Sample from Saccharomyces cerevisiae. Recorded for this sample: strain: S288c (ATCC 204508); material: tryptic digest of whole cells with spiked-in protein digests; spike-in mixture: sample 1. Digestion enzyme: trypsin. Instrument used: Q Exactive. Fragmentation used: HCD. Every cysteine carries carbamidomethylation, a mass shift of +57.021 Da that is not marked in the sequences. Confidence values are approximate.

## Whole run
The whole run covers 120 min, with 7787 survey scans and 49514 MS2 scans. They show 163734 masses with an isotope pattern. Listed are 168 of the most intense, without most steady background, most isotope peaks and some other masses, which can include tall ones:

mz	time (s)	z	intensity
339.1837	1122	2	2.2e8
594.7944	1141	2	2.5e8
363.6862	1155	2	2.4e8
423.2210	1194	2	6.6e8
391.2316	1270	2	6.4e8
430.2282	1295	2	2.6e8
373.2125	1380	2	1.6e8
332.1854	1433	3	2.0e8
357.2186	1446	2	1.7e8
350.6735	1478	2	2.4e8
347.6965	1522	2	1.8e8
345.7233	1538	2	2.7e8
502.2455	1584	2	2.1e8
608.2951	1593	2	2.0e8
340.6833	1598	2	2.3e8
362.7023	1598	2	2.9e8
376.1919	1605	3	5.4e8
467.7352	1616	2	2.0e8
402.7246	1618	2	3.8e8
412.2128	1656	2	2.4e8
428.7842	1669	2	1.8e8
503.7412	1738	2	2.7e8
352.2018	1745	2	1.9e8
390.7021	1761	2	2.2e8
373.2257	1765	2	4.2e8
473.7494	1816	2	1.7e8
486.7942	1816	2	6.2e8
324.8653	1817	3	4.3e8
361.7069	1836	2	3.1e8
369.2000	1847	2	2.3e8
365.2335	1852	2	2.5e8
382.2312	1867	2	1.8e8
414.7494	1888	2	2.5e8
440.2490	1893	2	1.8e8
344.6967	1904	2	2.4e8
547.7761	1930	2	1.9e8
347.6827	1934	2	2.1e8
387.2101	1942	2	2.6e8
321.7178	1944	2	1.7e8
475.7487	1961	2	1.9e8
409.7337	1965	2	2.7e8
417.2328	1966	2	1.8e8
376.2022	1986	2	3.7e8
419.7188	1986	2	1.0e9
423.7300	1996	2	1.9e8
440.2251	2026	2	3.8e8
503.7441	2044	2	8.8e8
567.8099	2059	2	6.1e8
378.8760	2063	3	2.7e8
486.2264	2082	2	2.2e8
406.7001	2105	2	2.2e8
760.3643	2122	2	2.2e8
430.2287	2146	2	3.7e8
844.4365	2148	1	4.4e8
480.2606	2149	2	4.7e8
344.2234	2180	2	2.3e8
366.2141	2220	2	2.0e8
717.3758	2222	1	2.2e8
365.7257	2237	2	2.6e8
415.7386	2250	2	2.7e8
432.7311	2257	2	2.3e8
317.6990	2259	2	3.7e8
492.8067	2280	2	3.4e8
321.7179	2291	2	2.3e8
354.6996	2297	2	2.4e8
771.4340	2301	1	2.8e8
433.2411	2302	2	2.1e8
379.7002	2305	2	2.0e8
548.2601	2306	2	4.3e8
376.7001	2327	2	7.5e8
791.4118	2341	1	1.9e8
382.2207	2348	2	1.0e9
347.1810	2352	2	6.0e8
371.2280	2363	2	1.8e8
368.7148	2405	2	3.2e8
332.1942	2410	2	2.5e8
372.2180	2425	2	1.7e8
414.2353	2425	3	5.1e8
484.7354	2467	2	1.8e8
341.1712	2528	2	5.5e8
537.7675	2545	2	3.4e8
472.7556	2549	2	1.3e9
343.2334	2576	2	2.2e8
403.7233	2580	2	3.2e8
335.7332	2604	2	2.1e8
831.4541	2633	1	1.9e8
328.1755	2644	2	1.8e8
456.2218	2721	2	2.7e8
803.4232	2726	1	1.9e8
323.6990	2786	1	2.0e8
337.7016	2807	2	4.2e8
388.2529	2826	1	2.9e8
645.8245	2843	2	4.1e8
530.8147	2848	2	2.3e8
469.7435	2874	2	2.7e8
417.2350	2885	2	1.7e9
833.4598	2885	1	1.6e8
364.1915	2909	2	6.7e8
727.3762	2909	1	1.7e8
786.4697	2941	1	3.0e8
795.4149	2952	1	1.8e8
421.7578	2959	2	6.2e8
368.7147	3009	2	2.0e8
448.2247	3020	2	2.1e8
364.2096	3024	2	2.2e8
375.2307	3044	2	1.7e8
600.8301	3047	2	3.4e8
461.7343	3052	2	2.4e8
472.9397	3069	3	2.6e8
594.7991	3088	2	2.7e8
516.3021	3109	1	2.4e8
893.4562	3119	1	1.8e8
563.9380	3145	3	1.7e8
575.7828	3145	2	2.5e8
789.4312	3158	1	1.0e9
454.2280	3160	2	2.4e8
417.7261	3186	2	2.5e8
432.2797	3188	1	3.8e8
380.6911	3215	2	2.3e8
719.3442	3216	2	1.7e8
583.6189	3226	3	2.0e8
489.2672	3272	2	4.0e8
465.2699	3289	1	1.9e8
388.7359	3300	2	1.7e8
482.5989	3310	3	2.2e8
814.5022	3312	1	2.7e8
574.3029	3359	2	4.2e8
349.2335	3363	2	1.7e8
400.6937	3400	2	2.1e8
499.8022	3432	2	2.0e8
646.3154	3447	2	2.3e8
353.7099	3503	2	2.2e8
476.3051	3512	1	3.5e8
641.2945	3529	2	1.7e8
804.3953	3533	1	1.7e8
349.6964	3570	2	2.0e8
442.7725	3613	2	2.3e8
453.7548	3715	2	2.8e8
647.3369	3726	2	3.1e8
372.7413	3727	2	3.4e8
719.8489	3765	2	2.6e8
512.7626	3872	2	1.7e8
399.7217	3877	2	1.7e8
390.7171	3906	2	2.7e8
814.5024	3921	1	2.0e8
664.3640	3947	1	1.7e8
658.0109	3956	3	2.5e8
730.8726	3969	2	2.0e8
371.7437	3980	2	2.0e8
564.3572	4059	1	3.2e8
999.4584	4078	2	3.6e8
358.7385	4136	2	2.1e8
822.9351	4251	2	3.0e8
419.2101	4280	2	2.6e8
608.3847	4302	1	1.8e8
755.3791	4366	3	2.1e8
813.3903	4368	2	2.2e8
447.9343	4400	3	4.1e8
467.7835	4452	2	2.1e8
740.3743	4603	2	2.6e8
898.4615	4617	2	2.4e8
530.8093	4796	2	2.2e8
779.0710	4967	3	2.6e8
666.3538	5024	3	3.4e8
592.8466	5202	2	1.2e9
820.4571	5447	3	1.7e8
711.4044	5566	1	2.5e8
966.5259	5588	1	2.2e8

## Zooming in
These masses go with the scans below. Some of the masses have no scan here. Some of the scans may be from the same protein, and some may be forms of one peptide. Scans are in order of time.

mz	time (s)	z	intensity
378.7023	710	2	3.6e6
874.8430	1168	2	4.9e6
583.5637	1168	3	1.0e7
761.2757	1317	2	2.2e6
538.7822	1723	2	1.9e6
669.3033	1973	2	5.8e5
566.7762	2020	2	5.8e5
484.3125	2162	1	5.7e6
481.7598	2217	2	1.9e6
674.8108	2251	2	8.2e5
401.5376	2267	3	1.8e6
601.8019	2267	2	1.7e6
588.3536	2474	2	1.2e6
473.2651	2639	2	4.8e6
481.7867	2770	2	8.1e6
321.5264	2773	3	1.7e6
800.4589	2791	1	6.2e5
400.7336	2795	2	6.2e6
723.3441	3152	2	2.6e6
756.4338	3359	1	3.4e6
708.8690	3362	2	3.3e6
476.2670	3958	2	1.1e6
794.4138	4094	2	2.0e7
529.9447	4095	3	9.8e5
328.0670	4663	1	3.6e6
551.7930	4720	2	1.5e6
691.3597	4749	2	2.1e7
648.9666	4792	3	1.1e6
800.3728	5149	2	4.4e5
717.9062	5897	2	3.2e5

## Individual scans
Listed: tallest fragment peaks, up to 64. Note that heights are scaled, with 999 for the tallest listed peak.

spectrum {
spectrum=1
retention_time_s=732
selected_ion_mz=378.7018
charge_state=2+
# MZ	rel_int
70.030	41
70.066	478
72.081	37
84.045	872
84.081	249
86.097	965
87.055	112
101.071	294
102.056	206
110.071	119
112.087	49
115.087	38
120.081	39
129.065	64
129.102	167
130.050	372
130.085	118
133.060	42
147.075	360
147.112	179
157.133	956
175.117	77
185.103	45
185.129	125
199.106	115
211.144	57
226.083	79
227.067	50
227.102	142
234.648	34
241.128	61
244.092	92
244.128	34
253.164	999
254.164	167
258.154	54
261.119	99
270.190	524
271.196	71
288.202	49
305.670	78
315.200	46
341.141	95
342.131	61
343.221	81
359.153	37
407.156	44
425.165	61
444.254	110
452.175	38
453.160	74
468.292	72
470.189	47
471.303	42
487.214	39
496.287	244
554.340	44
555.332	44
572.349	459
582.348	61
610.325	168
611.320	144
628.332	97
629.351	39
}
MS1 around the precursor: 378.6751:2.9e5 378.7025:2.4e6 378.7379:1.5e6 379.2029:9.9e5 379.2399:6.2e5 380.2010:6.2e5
Peptide: unidentified

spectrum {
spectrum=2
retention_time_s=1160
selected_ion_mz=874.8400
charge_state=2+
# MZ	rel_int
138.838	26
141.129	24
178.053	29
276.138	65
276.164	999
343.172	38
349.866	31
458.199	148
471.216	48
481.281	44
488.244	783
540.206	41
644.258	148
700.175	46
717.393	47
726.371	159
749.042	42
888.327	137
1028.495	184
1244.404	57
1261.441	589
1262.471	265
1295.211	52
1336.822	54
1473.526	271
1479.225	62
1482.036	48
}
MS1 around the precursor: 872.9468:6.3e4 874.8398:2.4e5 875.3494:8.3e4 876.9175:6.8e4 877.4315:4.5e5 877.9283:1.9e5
Peptide: ARDDADEDEEDPDTR
Confidence: very likely
Protein: V-type proton ATPase subunit B (VMA2, P16140)
Assignments: y2 at 276.164, b3 at 343.172, b4 at 458.199, y4-NH3 at 471.216, y4 at 488.244, b6 at 644.258, b8 at 888.327, b11-NH3 at 1244.404, b11 at 1261.441, b13 at 1473.526

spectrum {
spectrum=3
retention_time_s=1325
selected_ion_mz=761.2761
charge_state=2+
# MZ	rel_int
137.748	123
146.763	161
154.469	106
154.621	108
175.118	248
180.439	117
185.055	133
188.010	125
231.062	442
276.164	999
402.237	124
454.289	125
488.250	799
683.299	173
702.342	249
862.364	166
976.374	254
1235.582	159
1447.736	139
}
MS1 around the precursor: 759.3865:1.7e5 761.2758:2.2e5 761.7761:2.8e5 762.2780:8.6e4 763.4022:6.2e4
Peptide: DDADEDEEDPDTR
Confidence: very likely
Protein: V-type proton ATPase subunit B (VMA2, P16140)
Assignments: y1 at 175.118, b2 at 231.062, y2 at 276.164, y4 at 488.250, y8 at 976.374

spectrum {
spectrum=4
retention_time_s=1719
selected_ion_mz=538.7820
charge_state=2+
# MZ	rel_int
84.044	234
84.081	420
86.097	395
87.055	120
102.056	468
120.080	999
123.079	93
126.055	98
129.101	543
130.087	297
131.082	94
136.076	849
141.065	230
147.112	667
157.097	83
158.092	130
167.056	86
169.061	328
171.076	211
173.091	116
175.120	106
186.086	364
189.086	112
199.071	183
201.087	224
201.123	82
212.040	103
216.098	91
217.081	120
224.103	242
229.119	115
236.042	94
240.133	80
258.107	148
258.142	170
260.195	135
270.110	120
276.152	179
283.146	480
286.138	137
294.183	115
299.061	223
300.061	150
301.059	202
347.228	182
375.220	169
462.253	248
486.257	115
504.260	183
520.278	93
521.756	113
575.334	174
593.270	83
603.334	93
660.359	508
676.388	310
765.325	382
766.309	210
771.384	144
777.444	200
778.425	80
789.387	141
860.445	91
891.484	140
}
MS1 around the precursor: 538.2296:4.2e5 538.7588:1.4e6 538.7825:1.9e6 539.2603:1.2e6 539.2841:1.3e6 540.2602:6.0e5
Peptide: ANNTTIDTVK
Confidence: near certain
Protein: Histone acetyltransferase type B subunit 2 (HAT2, P39984)
Assignments: Imm-K-NH3 at 84.081, Imm-L/I at 86.097, Imm-N at 87.055, y1-H2O at 129.101, y1-NH3 at 130.087, y1 at 147.112, a2 at 158.092, b2-NH3 at 169.061, b2 at 186.086, y3 at 347.228, y4 at 462.253, y5 at 575.334, y6 at 676.388, y7 at 777.444, y8 at 891.484

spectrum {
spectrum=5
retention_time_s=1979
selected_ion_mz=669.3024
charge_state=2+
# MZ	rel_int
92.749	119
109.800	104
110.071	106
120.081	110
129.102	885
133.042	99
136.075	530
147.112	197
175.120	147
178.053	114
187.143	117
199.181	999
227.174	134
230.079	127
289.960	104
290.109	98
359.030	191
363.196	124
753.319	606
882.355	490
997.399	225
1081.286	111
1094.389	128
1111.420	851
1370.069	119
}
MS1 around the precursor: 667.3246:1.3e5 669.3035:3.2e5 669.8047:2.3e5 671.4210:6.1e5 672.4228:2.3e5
Peptide: LLNDECTESTR
Confidence: near certain
Protein: Transcription regulatory protein SNF2 (SNF2, P22082)
Assignments: Imm-C(cam) at 133.042, y1 at 175.120, a2 at 199.181, b2 at 227.174, y3 at 363.196, y6 at 753.319, y7 at 882.355, y8 at 997.399, y9-NH3 at 1094.389, y9 at 1111.420

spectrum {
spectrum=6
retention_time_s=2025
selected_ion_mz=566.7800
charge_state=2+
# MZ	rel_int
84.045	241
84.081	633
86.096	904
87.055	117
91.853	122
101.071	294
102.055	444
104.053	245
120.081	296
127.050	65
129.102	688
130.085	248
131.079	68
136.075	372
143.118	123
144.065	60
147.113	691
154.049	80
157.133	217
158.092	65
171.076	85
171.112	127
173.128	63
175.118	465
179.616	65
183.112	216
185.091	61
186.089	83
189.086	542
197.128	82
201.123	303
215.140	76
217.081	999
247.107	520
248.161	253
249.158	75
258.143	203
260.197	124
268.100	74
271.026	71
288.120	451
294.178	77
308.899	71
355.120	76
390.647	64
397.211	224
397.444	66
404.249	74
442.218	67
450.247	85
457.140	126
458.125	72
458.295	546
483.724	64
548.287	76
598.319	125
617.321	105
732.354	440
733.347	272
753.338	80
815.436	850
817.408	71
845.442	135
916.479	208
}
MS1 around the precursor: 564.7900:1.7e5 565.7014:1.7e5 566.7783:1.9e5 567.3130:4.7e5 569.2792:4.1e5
Peptide: SEAIDGNGEIK
Confidence: very likely
Protein: Transcription regulatory protein SNF2 (SNF2, P22082)
Assignments: Imm-E-H2O at 84.045, Imm-K-NH3 at 84.081, Imm-L/I at 86.096, Imm-N at 87.055, Imm-E at 102.055, y1-H2O at 129.102, y1-NH3 at 130.085, y1 at 147.113, a2 at 189.086, b2 at 217.081, y2 at 260.197, b3 at 288.120, y6 at 617.321, y7 at 732.354, y8 at 845.442, y9 at 916.479

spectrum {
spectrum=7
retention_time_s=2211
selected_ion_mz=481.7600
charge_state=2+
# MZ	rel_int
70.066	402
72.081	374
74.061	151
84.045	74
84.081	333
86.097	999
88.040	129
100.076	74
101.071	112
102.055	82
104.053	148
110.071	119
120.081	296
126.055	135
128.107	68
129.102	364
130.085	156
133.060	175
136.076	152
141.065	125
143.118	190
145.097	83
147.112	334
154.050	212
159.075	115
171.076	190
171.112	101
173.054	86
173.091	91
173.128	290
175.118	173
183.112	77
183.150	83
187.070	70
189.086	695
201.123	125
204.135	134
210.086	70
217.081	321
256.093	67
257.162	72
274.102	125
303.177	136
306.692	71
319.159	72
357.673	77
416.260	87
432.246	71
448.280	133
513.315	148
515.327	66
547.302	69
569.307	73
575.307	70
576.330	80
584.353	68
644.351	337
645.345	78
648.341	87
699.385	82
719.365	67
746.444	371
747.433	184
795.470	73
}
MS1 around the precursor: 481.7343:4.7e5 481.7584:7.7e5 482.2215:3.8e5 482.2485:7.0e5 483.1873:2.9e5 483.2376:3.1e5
Peptide: SEGLQSTLK
Confidence: near certain
Protein: Histone acetyltransferase type B subunit 2 (HAT2, P39984)
Assignments: Imm-T at 74.061, Imm-E-H2O at 84.045, Imm-K-NH3 at 84.081, Imm-L/I at 86.097, Imm-Q at 101.071, Imm-E at 102.055, y1-H2O at 129.102, y1-NH3 at 130.085, y1 at 147.112, a2 at 189.086, b2 at 217.081, b3-H2O at 256.093, b3 at 274.102, y4 at 448.280, y5 at 576.330, y7 at 746.444

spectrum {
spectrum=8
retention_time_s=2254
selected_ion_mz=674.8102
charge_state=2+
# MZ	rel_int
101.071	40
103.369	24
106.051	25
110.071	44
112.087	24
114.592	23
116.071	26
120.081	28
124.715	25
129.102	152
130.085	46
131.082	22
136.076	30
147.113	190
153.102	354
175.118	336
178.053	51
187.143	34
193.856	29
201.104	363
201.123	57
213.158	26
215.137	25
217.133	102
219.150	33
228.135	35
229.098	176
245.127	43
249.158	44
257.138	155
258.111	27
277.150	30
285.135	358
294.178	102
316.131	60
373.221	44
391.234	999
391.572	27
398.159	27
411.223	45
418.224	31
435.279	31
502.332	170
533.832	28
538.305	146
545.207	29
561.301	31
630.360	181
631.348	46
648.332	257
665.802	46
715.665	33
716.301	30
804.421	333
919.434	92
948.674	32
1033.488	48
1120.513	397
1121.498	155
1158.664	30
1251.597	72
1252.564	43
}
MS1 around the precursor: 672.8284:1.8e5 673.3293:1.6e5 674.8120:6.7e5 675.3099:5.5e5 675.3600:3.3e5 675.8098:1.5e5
Peptide: PMSNDGVSSAVER
Confidence: near certain
Protein: DNA-directed RNA polymerase I subunit RPA135 (RPA135, P22138)
Assignments: Imm-R-NH3 at 112.087, y1 at 175.118, a2 at 201.104, b2 at 229.098, b3 at 316.131, b5 at 545.207, y5 at 561.301, y6 at 648.332, precursor-H2O 2+ at 665.802, y8 at 804.421, y9 at 919.434, y10 at 1033.488, y11 at 1120.513

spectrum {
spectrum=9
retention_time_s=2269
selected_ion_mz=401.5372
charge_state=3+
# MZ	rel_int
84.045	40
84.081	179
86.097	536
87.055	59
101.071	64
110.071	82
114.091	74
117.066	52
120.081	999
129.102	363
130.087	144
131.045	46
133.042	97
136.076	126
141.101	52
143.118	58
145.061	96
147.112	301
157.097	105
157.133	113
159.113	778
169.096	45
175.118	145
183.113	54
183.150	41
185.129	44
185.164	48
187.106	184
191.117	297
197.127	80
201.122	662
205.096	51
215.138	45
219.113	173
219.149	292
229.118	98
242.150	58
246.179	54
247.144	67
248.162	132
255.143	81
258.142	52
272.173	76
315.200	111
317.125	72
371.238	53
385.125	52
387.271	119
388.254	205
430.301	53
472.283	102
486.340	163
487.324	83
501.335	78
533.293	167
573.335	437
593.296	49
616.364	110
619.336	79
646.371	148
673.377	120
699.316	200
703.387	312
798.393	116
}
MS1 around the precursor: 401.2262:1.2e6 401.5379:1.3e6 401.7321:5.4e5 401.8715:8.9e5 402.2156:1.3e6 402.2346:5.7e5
Peptide: SVAFVSCHPAK
Confidence: near certain
Protein: Uncharacterized protein YOL098C (YOL098C, Q12496)
Assignments: Imm-K-NH3 at 84.081, Imm-H at 110.071, Imm-F at 120.081, y1-H2O at 129.102, y1-NH3 at 130.087, Imm-C(cam) at 133.042, y1 at 147.112, a2 at 159.113, b2-H2O at 169.096, b2 at 187.106, y2-NH3 at 201.122, b3 at 258.142, y3 at 315.200, int(SCH) at 385.125, y6 at 699.316, y7 at 798.393

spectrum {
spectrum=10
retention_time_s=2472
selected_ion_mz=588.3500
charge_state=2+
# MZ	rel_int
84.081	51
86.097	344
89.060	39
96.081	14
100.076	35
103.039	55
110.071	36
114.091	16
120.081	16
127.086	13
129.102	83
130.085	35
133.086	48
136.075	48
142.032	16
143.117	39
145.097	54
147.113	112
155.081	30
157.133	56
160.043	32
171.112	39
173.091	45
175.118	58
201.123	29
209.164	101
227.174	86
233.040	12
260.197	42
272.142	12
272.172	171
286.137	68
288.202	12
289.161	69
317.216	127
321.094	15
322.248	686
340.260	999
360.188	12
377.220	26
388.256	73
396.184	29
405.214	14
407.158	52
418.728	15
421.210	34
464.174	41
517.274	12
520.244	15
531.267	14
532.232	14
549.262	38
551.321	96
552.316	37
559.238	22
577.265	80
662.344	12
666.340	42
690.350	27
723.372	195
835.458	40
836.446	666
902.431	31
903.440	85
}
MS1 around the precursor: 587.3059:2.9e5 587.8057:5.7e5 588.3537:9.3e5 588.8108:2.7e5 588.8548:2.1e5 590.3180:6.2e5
Peptide: no confident match

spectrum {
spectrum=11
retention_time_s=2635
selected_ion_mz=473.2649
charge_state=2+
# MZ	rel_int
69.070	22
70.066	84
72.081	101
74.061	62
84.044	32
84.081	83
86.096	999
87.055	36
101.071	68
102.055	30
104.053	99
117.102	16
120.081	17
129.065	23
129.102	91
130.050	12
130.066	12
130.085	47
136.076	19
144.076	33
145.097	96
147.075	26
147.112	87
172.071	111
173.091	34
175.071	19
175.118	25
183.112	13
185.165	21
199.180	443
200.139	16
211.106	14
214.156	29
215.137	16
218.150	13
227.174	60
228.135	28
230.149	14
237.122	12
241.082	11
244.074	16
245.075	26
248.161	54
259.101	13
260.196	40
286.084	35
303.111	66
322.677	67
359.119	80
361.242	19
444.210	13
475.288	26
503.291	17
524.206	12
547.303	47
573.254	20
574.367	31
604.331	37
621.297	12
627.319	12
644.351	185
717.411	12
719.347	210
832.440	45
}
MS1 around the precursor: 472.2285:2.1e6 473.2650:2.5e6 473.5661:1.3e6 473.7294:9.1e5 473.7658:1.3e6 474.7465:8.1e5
Peptide: LIDENLTK
Confidence: near certain
Protein: Glutamate decarboxylase (GAD1, Q04792)
Assignments: Imm-T at 74.061, Imm-E-H2O at 84.044, Imm-K-NH3 at 84.081, Imm-L/I at 86.096, Imm-N at 87.055, Imm-E at 102.055, y1-H2O at 129.102, y1-NH3 at 130.085, y1 at 147.112, a2 at 199.180, int(NL-CO) at 200.139, int(LT) at 215.137, b2 at 227.174, int(NL) at 228.135, y2-H2O at 230.149, int(DE) at 245.075, y2 at 248.161, int(DEN) at 359.119, y3 at 361.242, y4 at 475.288, y5 at 604.331, y6 at 719.347, y7 at 832.440

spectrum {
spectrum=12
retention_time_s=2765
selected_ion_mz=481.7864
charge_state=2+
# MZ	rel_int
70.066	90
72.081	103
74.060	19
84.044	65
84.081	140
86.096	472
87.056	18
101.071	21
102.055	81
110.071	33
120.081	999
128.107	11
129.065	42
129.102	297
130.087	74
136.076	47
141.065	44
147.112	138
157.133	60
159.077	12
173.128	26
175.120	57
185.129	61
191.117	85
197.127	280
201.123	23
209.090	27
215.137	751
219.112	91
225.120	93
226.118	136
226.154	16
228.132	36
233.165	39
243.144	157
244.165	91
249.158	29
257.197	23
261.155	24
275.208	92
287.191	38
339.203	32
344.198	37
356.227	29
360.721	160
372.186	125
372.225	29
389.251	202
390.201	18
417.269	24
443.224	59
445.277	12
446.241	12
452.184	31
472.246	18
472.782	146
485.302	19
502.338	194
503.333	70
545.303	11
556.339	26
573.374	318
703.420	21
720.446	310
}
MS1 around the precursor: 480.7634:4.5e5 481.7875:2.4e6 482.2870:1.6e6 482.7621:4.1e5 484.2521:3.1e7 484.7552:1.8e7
Peptide: ELFAINKK
Confidence: near certain
Protein: V-type proton ATPase subunit B (VMA2, P16140)
Assignments: Imm-E-H2O at 84.044, Imm-K-NH3 at 84.081, Imm-L/I at 86.096, Imm-N at 87.056, a1 at 102.055, Imm-F at 120.081, y1-H2O at 129.102, y1-NH3 at 130.087, y1 at 147.112, int(AI-CO) at 157.133, int(AI) at 185.129, int(FA-CO) at 191.117, a2 at 215.137, int(FA) at 219.112, b2-H2O at 225.120, int(NK) at 243.144, y2-H2O at 257.197, y2 at 275.208, y5 2+ at 287.191, y6 2+ at 360.721, b3-H2O at 372.186, y3-NH3 at 372.225, y3 at 389.251, b3 at 390.201, y7 2+ at 417.269, b4-H2O at 443.224, int(FAIN) at 446.241, precursor-H2O 2+ at 472.782, y4-NH3 at 485.302, y4 at 502.338, y5-NH3 at 556.339, y5 at 573.374, y6-NH3 at 703.420, y6 at 720.446

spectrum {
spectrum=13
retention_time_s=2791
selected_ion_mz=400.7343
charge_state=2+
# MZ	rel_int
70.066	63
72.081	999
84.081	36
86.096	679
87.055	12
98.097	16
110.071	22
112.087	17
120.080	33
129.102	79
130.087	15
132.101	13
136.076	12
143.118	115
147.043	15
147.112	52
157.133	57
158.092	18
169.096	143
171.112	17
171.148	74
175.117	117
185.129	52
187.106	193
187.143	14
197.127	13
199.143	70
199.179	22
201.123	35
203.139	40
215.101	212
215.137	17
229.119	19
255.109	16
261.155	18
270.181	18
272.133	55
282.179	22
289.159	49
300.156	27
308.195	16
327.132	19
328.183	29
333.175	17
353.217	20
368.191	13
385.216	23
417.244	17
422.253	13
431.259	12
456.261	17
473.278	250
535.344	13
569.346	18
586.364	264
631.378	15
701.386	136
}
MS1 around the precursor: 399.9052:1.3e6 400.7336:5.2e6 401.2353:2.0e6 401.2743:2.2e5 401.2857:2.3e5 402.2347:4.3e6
Peptide: VDLALNR
Confidence: near certain
Protein: DNA-directed RNA polymerase I subunit RPA135 (RPA135, P22138)
Assignments: Imm-V at 72.081, Imm-L/I at 86.096, Imm-N at 87.055, Imm-R-NH3 at 112.087, int(LA-CO) at 157.133, y1-NH3 at 158.092, y1 at 175.117, int(LA) at 185.129, a2 at 187.106, b2 at 215.101, y2-NH3 at 272.133, y2 at 289.159, b3 at 328.183, y3-NH3 at 385.216, y4 at 473.278, y5 at 586.364, y6 at 701.386

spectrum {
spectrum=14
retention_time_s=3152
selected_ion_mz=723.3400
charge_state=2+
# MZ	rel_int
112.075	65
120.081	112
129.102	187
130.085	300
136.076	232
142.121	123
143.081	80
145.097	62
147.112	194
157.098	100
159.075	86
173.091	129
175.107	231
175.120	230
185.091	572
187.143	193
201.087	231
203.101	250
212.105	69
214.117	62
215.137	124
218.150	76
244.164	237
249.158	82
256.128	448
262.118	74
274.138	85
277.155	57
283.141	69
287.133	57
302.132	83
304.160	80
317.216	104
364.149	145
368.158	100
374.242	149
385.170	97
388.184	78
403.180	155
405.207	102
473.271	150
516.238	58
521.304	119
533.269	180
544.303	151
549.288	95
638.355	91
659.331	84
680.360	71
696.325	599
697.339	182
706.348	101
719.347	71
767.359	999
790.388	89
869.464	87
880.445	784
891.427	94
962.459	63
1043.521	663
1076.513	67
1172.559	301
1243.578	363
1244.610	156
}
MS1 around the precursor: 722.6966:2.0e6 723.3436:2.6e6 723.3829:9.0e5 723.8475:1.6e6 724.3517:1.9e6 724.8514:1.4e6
Peptide: TTAEYLAYQTER
Confidence: near certain
Protein: V-type proton ATPase subunit B (VMA2, P16140)
Assignments: Imm-Y at 136.076, int(TA-CO) at 145.097, int(TA) at 173.091, a2 at 175.107, y1 at 175.120, b2-H2O at 185.091, int(AE) at 201.087, b2 at 203.101, int(YL-CO) at 249.158, b3-H2O at 256.128, b3 at 274.138, int(YL) at 277.155, y2-NH3 at 287.133, int(TAE) at 302.132, y2 at 304.160, int(AEY) at 364.149, b4-H2O at 385.170, y3-NH3 at 388.184, b4 at 403.180, y3 at 405.207, y4-NH3 at 516.238, y4 at 533.269, y5 at 696.325, y6 at 767.359, y7 at 880.445, y8 at 1043.521, y9 at 1172.559, y10 at 1243.578

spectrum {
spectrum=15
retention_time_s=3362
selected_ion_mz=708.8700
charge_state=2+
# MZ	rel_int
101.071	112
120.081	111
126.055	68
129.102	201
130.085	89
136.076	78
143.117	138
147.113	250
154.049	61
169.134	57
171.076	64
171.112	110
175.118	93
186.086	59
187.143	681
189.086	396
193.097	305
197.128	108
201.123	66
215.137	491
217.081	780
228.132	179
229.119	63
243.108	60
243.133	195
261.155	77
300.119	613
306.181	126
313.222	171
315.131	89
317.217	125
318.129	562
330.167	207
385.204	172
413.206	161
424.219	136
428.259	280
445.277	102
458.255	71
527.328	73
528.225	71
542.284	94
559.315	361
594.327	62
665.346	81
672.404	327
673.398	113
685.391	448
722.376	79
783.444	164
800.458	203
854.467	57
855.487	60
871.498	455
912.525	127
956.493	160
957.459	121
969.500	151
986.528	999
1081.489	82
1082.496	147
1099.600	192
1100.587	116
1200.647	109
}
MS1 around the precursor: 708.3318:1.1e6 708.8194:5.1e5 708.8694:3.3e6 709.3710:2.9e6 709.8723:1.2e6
Peptide: SETIDAQINQGLK
Confidence: near certain
Protein: Uncharacterized protein YOL098C (YOL098C, Q12496)
Assignments: Imm-Q at 101.071, y1-H2O at 129.102, y1-NH3 at 130.085, int(GL-CO) at 143.117, y1 at 147.113, int(GL) at 171.112, int(QG) at 186.086, int(TI-CO) at 187.143, a2 at 189.086, int(TI-H2O) at 197.128, int(ID-CO) at 201.123, int(TI) at 215.137, b2 at 217.081, int(IN) at 228.132, int(ID) at 229.119, int(NQ) at 243.108, b3-H2O at 300.119, int(DAQ) at 315.131, y3 at 317.217, b3 at 318.129, int(TID) at 330.167, b4-H2O at 413.206, y4 at 445.277, b5-H2O at 528.225, y5-NH3 at 542.284, y5 at 559.315, y12 2+ at 665.346, y6 at 672.404, y7-NH3 at 783.444, y7 at 800.458, y8-NH3 at 854.467, y8 at 871.498, y9-NH3 at 969.500, y9 at 986.528, b10-H2O at 1082.496, y10 at 1099.600, y11 at 1200.647

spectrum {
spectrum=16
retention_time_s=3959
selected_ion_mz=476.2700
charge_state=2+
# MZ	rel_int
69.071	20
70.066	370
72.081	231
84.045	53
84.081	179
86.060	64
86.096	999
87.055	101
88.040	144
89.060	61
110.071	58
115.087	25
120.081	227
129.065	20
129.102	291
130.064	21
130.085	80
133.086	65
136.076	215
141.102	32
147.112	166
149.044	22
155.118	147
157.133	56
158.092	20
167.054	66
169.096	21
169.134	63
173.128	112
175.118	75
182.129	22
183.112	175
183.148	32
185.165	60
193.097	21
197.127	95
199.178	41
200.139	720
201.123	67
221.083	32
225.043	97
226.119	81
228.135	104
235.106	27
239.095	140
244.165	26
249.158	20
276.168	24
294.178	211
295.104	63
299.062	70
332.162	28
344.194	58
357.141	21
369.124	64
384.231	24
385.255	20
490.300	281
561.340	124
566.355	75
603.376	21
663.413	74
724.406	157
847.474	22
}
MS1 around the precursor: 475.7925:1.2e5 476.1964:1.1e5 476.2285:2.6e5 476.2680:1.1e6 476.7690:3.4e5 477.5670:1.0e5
Peptide: NLYAPVFK
Confidence: very likely
Protein: Serine/threonine-protein phosphatase 4 regulatory subunit 3 (PSY2, P40164)
Assignments: Imm-P at 70.066, Imm-V at 72.081, Imm-K-NH3 at 84.081, Imm-L/I at 86.096, a1 at 87.055, Imm-F at 120.081, y1-H2O at 129.102, y1-NH3 at 130.085, Imm-Y at 136.076, int(AP-CO) at 141.102, y1 at 147.112, int(AP) at 169.096, int(PV-CO) at 169.134, int(PV) at 197.127, a2 at 200.139, b2 at 228.135, int(YA) at 235.106, y2-H2O at 276.168, y2 at 294.178, int(YAP) at 332.162, int(PVF) at 344.194, y4 at 490.300, y5 at 561.340, y6 at 724.406

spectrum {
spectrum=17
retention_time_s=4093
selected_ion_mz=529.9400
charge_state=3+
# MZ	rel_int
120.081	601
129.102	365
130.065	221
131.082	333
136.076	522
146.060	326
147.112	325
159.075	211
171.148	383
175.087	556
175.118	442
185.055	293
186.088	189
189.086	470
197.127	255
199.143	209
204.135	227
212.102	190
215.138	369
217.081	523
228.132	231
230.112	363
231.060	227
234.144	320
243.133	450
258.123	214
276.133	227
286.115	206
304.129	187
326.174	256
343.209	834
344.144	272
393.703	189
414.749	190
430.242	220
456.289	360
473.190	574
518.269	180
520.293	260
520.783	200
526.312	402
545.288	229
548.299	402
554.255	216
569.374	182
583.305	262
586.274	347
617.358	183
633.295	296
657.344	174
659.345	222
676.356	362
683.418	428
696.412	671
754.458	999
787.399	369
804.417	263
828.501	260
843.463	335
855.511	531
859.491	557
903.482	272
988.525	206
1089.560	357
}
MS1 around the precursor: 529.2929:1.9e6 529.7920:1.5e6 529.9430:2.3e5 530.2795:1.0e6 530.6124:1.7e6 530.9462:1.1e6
Peptide: DDIELVVQQTNVSK
Confidence: very likely
Protein: Nascent polypeptide-associated complex subunit alpha (EGD2, P38879)
Assignments: y1-H2O at 129.102, y1 at 147.112, b2 at 231.060, y2 at 234.144, b3 at 344.144, y7-H2O 2+ at 393.703, b4 at 473.190, y5 at 548.299, b5 at 586.274, y6-NH3 at 659.345, y6 at 676.356, y7-NH3 at 787.399, y7 at 804.417, y8 at 903.482

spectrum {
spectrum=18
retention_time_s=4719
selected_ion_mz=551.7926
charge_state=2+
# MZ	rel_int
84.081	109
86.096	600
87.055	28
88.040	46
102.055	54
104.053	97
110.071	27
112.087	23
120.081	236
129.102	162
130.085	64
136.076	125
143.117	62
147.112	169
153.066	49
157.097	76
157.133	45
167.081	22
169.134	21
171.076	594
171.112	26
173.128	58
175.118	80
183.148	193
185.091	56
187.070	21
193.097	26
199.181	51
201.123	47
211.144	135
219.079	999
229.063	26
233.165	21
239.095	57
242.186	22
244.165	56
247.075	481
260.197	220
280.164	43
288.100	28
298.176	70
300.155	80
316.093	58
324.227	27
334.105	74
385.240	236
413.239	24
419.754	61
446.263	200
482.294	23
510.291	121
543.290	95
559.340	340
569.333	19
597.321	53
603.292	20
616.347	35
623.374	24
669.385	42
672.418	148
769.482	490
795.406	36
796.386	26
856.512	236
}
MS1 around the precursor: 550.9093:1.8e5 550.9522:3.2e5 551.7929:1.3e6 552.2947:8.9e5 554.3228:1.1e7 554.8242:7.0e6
Peptide: DMSPILGELK
Confidence: near certain
Protein: Exosome complex protein LRP1 (LRP1, P38801)
Assignments: Imm-K-NH3 at 84.081, Imm-L/I at 86.096, a1 at 88.040, Imm-E at 102.055, Imm-M at 104.053, y1-H2O at 129.102, y1-NH3 at 130.085, int(LG-CO) at 143.117, y1 at 147.112, int(SP-CO) at 157.097, int(SP-H2O) at 167.081, int(LG) at 171.112, int(PI-CO) at 183.148, int(SP) at 185.091, int(GE) at 187.070, int(PI) at 211.144, a2 at 219.079, b2-H2O at 229.063, y2-H2O at 242.186, b2 at 247.075, y2 at 260.197, int(SPI-H2O) at 280.164, int(SPI) at 298.176, int(LGE) at 300.155, b3-H2O at 316.093, int(PIL) at 324.227, b3 at 334.105, y7 2+ at 385.240, int(ILGE) at 413.239, y8-H2O 2+ at 419.754, y4 at 446.263, int(PILGE) at 510.291, precursor-NH3 2+ at 543.290, y5 at 559.340, int(PILGEL) at 623.374, y6 at 672.418, y7 at 769.482, y8 at 856.512

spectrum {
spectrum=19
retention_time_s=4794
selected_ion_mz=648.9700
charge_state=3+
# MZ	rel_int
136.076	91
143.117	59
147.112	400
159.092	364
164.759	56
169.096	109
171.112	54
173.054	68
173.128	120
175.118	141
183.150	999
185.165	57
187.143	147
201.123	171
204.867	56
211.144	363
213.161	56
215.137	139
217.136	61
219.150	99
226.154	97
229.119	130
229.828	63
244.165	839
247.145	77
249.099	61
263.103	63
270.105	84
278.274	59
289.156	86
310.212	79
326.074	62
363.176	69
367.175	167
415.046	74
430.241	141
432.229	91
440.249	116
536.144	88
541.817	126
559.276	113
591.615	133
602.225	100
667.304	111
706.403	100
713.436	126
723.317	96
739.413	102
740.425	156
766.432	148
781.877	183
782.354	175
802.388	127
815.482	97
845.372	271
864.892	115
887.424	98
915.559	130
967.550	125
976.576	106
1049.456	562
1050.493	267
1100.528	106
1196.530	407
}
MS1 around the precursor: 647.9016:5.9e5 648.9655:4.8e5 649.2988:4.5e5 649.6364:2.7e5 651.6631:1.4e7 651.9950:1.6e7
Peptide: GDPITQHFGFGNDEWPK
Confidence: very likely
Protein: DNA-directed RNA polymerase I subunit RPA135 (RPA135, P22138)
Assignments: y1 at 147.112, Imm-W at 159.092, b2 at 173.054, y2-H2O at 226.154, y2 at 244.165, b3 at 270.105, y3 at 430.241, int(PITQ) at 440.249, y4 at 559.276, y15 3+ at 591.615, y11 2+ at 667.304, y7 at 845.372, y9 at 1049.456, b10 at 1100.528, y10 at 1196.530

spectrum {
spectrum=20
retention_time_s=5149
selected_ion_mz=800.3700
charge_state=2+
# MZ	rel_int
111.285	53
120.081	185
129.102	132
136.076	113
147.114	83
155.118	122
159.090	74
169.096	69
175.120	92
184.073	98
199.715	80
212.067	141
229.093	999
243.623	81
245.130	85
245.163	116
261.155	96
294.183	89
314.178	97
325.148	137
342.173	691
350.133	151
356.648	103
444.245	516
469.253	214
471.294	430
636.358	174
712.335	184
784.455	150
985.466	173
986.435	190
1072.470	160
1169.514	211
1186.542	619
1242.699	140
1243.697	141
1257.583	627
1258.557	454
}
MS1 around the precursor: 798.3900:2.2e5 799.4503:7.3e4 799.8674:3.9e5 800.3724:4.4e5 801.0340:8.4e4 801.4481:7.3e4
Peptide: NNLANSCIQDFFR picked at isotope +1
Confidence: near certain
Protein: Serine/threonine-protein phosphatase 4 regulatory subunit 3 (PSY2, P40164)
Assignments: Imm-F at 120.081, y1 at 175.120, b2-NH3 at 212.067, b2 at 229.093, a3 at 314.178, b3-NH3 at 325.148, b3 at 342.173, y3 at 469.253, y5 at 712.335, y7 at 985.466, y8 at 1072.470, y9-NH3 at 1169.514, y9 at 1186.542, y10 at 1257.583

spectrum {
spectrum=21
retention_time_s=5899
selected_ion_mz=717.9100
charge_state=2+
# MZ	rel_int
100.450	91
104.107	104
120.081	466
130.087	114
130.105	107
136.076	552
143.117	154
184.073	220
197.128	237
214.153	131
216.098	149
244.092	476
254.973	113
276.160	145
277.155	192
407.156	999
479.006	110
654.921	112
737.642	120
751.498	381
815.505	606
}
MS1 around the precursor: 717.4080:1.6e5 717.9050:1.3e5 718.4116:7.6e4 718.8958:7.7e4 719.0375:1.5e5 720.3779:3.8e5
Peptide: NEYLVPVVM(ox)ILK picked at isotope +1
Confidence: toss-up
Runners-up: NEYLVP(ox)VVMILK picked at isotope +1, long shot
Protein: DNA-directed RNA polymerase I subunit RPA135 (RPA135, P22138), if the peptide is right
Assignments for the leading candidate: y1-NH3 at 130.087, Imm-Y at 136.076, int(VP) at 197.128, a2 at 216.098, b2 at 244.092, int(YL) at 277.155, b3 at 407.156, y7 at 815.505

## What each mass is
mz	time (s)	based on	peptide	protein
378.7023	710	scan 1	not assigned	-
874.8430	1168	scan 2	ARDDADEDEEDPDTR	VMA2
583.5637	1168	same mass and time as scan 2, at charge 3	ARDDADEDEEDPDTR	VMA2
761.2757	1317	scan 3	DDADEDEEDPDTR	VMA2
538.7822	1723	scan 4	ANNTTIDTVK	HAT2
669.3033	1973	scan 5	LLNDECTESTR	SNF2
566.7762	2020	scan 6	SEAIDGNGEIK	SNF2
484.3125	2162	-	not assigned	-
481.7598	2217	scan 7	SEGLQSTLK	HAT2
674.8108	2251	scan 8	PMSNDGVSSAVER	RPA135
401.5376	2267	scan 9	SVAFVSCHPAK	YOL098C
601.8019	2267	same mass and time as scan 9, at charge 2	SVAFVSCHPAK	YOL098C
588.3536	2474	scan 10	not assigned	-
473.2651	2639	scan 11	LIDENLTK	GAD1
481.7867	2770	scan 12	ELFAINKK	VMA2
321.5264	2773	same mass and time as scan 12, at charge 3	ELFAINKK	VMA2
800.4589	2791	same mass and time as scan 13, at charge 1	VDLALNR	RPA135
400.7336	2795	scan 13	VDLALNR	RPA135
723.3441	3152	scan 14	TTAEYLAYQTER	VMA2
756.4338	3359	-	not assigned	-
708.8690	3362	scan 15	SETIDAQINQGLK	YOL098C
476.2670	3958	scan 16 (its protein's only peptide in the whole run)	NLYAPVFK	PSY2 (rests on one peptide)
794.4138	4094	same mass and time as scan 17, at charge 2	DDIELVVQQTNVSK	EGD2
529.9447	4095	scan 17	DDIELVVQQTNVSK	EGD2
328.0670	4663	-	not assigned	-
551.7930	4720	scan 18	DMSPILGELK	LRP1
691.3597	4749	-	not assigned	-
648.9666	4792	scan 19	GDPITQHFGFGNDEWPK	RPA135
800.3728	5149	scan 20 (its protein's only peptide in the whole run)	NNLANSCIQDFFR picked at isotope +1	PSY2 (rests on one peptide)
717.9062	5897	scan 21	NEYLVPVVM(ox)ILK picked at isotope +1 (uncertain)	RPA135, if the peptide is right

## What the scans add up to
- Scans 2, 3, 12 and 14: 4 peptides of V-type proton ATPase subunit B (VMA2, P16140). These scans cover residues 7-14, 261-272 and 488-502 of its 517 residues.
- Scans 4 and 7: 2 peptides of Histone acetyltransferase type B subunit 2 (HAT2, P39984). These scans cover residues 149-157 and 240-249 of its 401 residues.
- Scans 5 and 6: 2 peptides of Transcription regulatory protein SNF2 (SNF2, P22082). These scans cover residues 516-526 and 1395-1405 of its 1703 residues.
- Scans 8, 13 and 19: 3 peptides of DNA-directed RNA polymerase I subunit RPA135 (RPA135, P22138). These scans cover residues 107-119, 809-815 and 818-834 of its 1203 residues. Scan 21 may belong here too.
- Scans 9 and 15: 2 peptides of Uncharacterized protein YOL098C (YOL098C, Q12496). These scans cover residues 623-635 and 992-1002 of its 1037 residues.
- Scans 16 and 20: 2 peptides of Serine/threonine-protein phosphatase 4 regulatory subunit 3 (PSY2, P40164). These scans cover residues 681-688 and 697-709 of its 858 residues.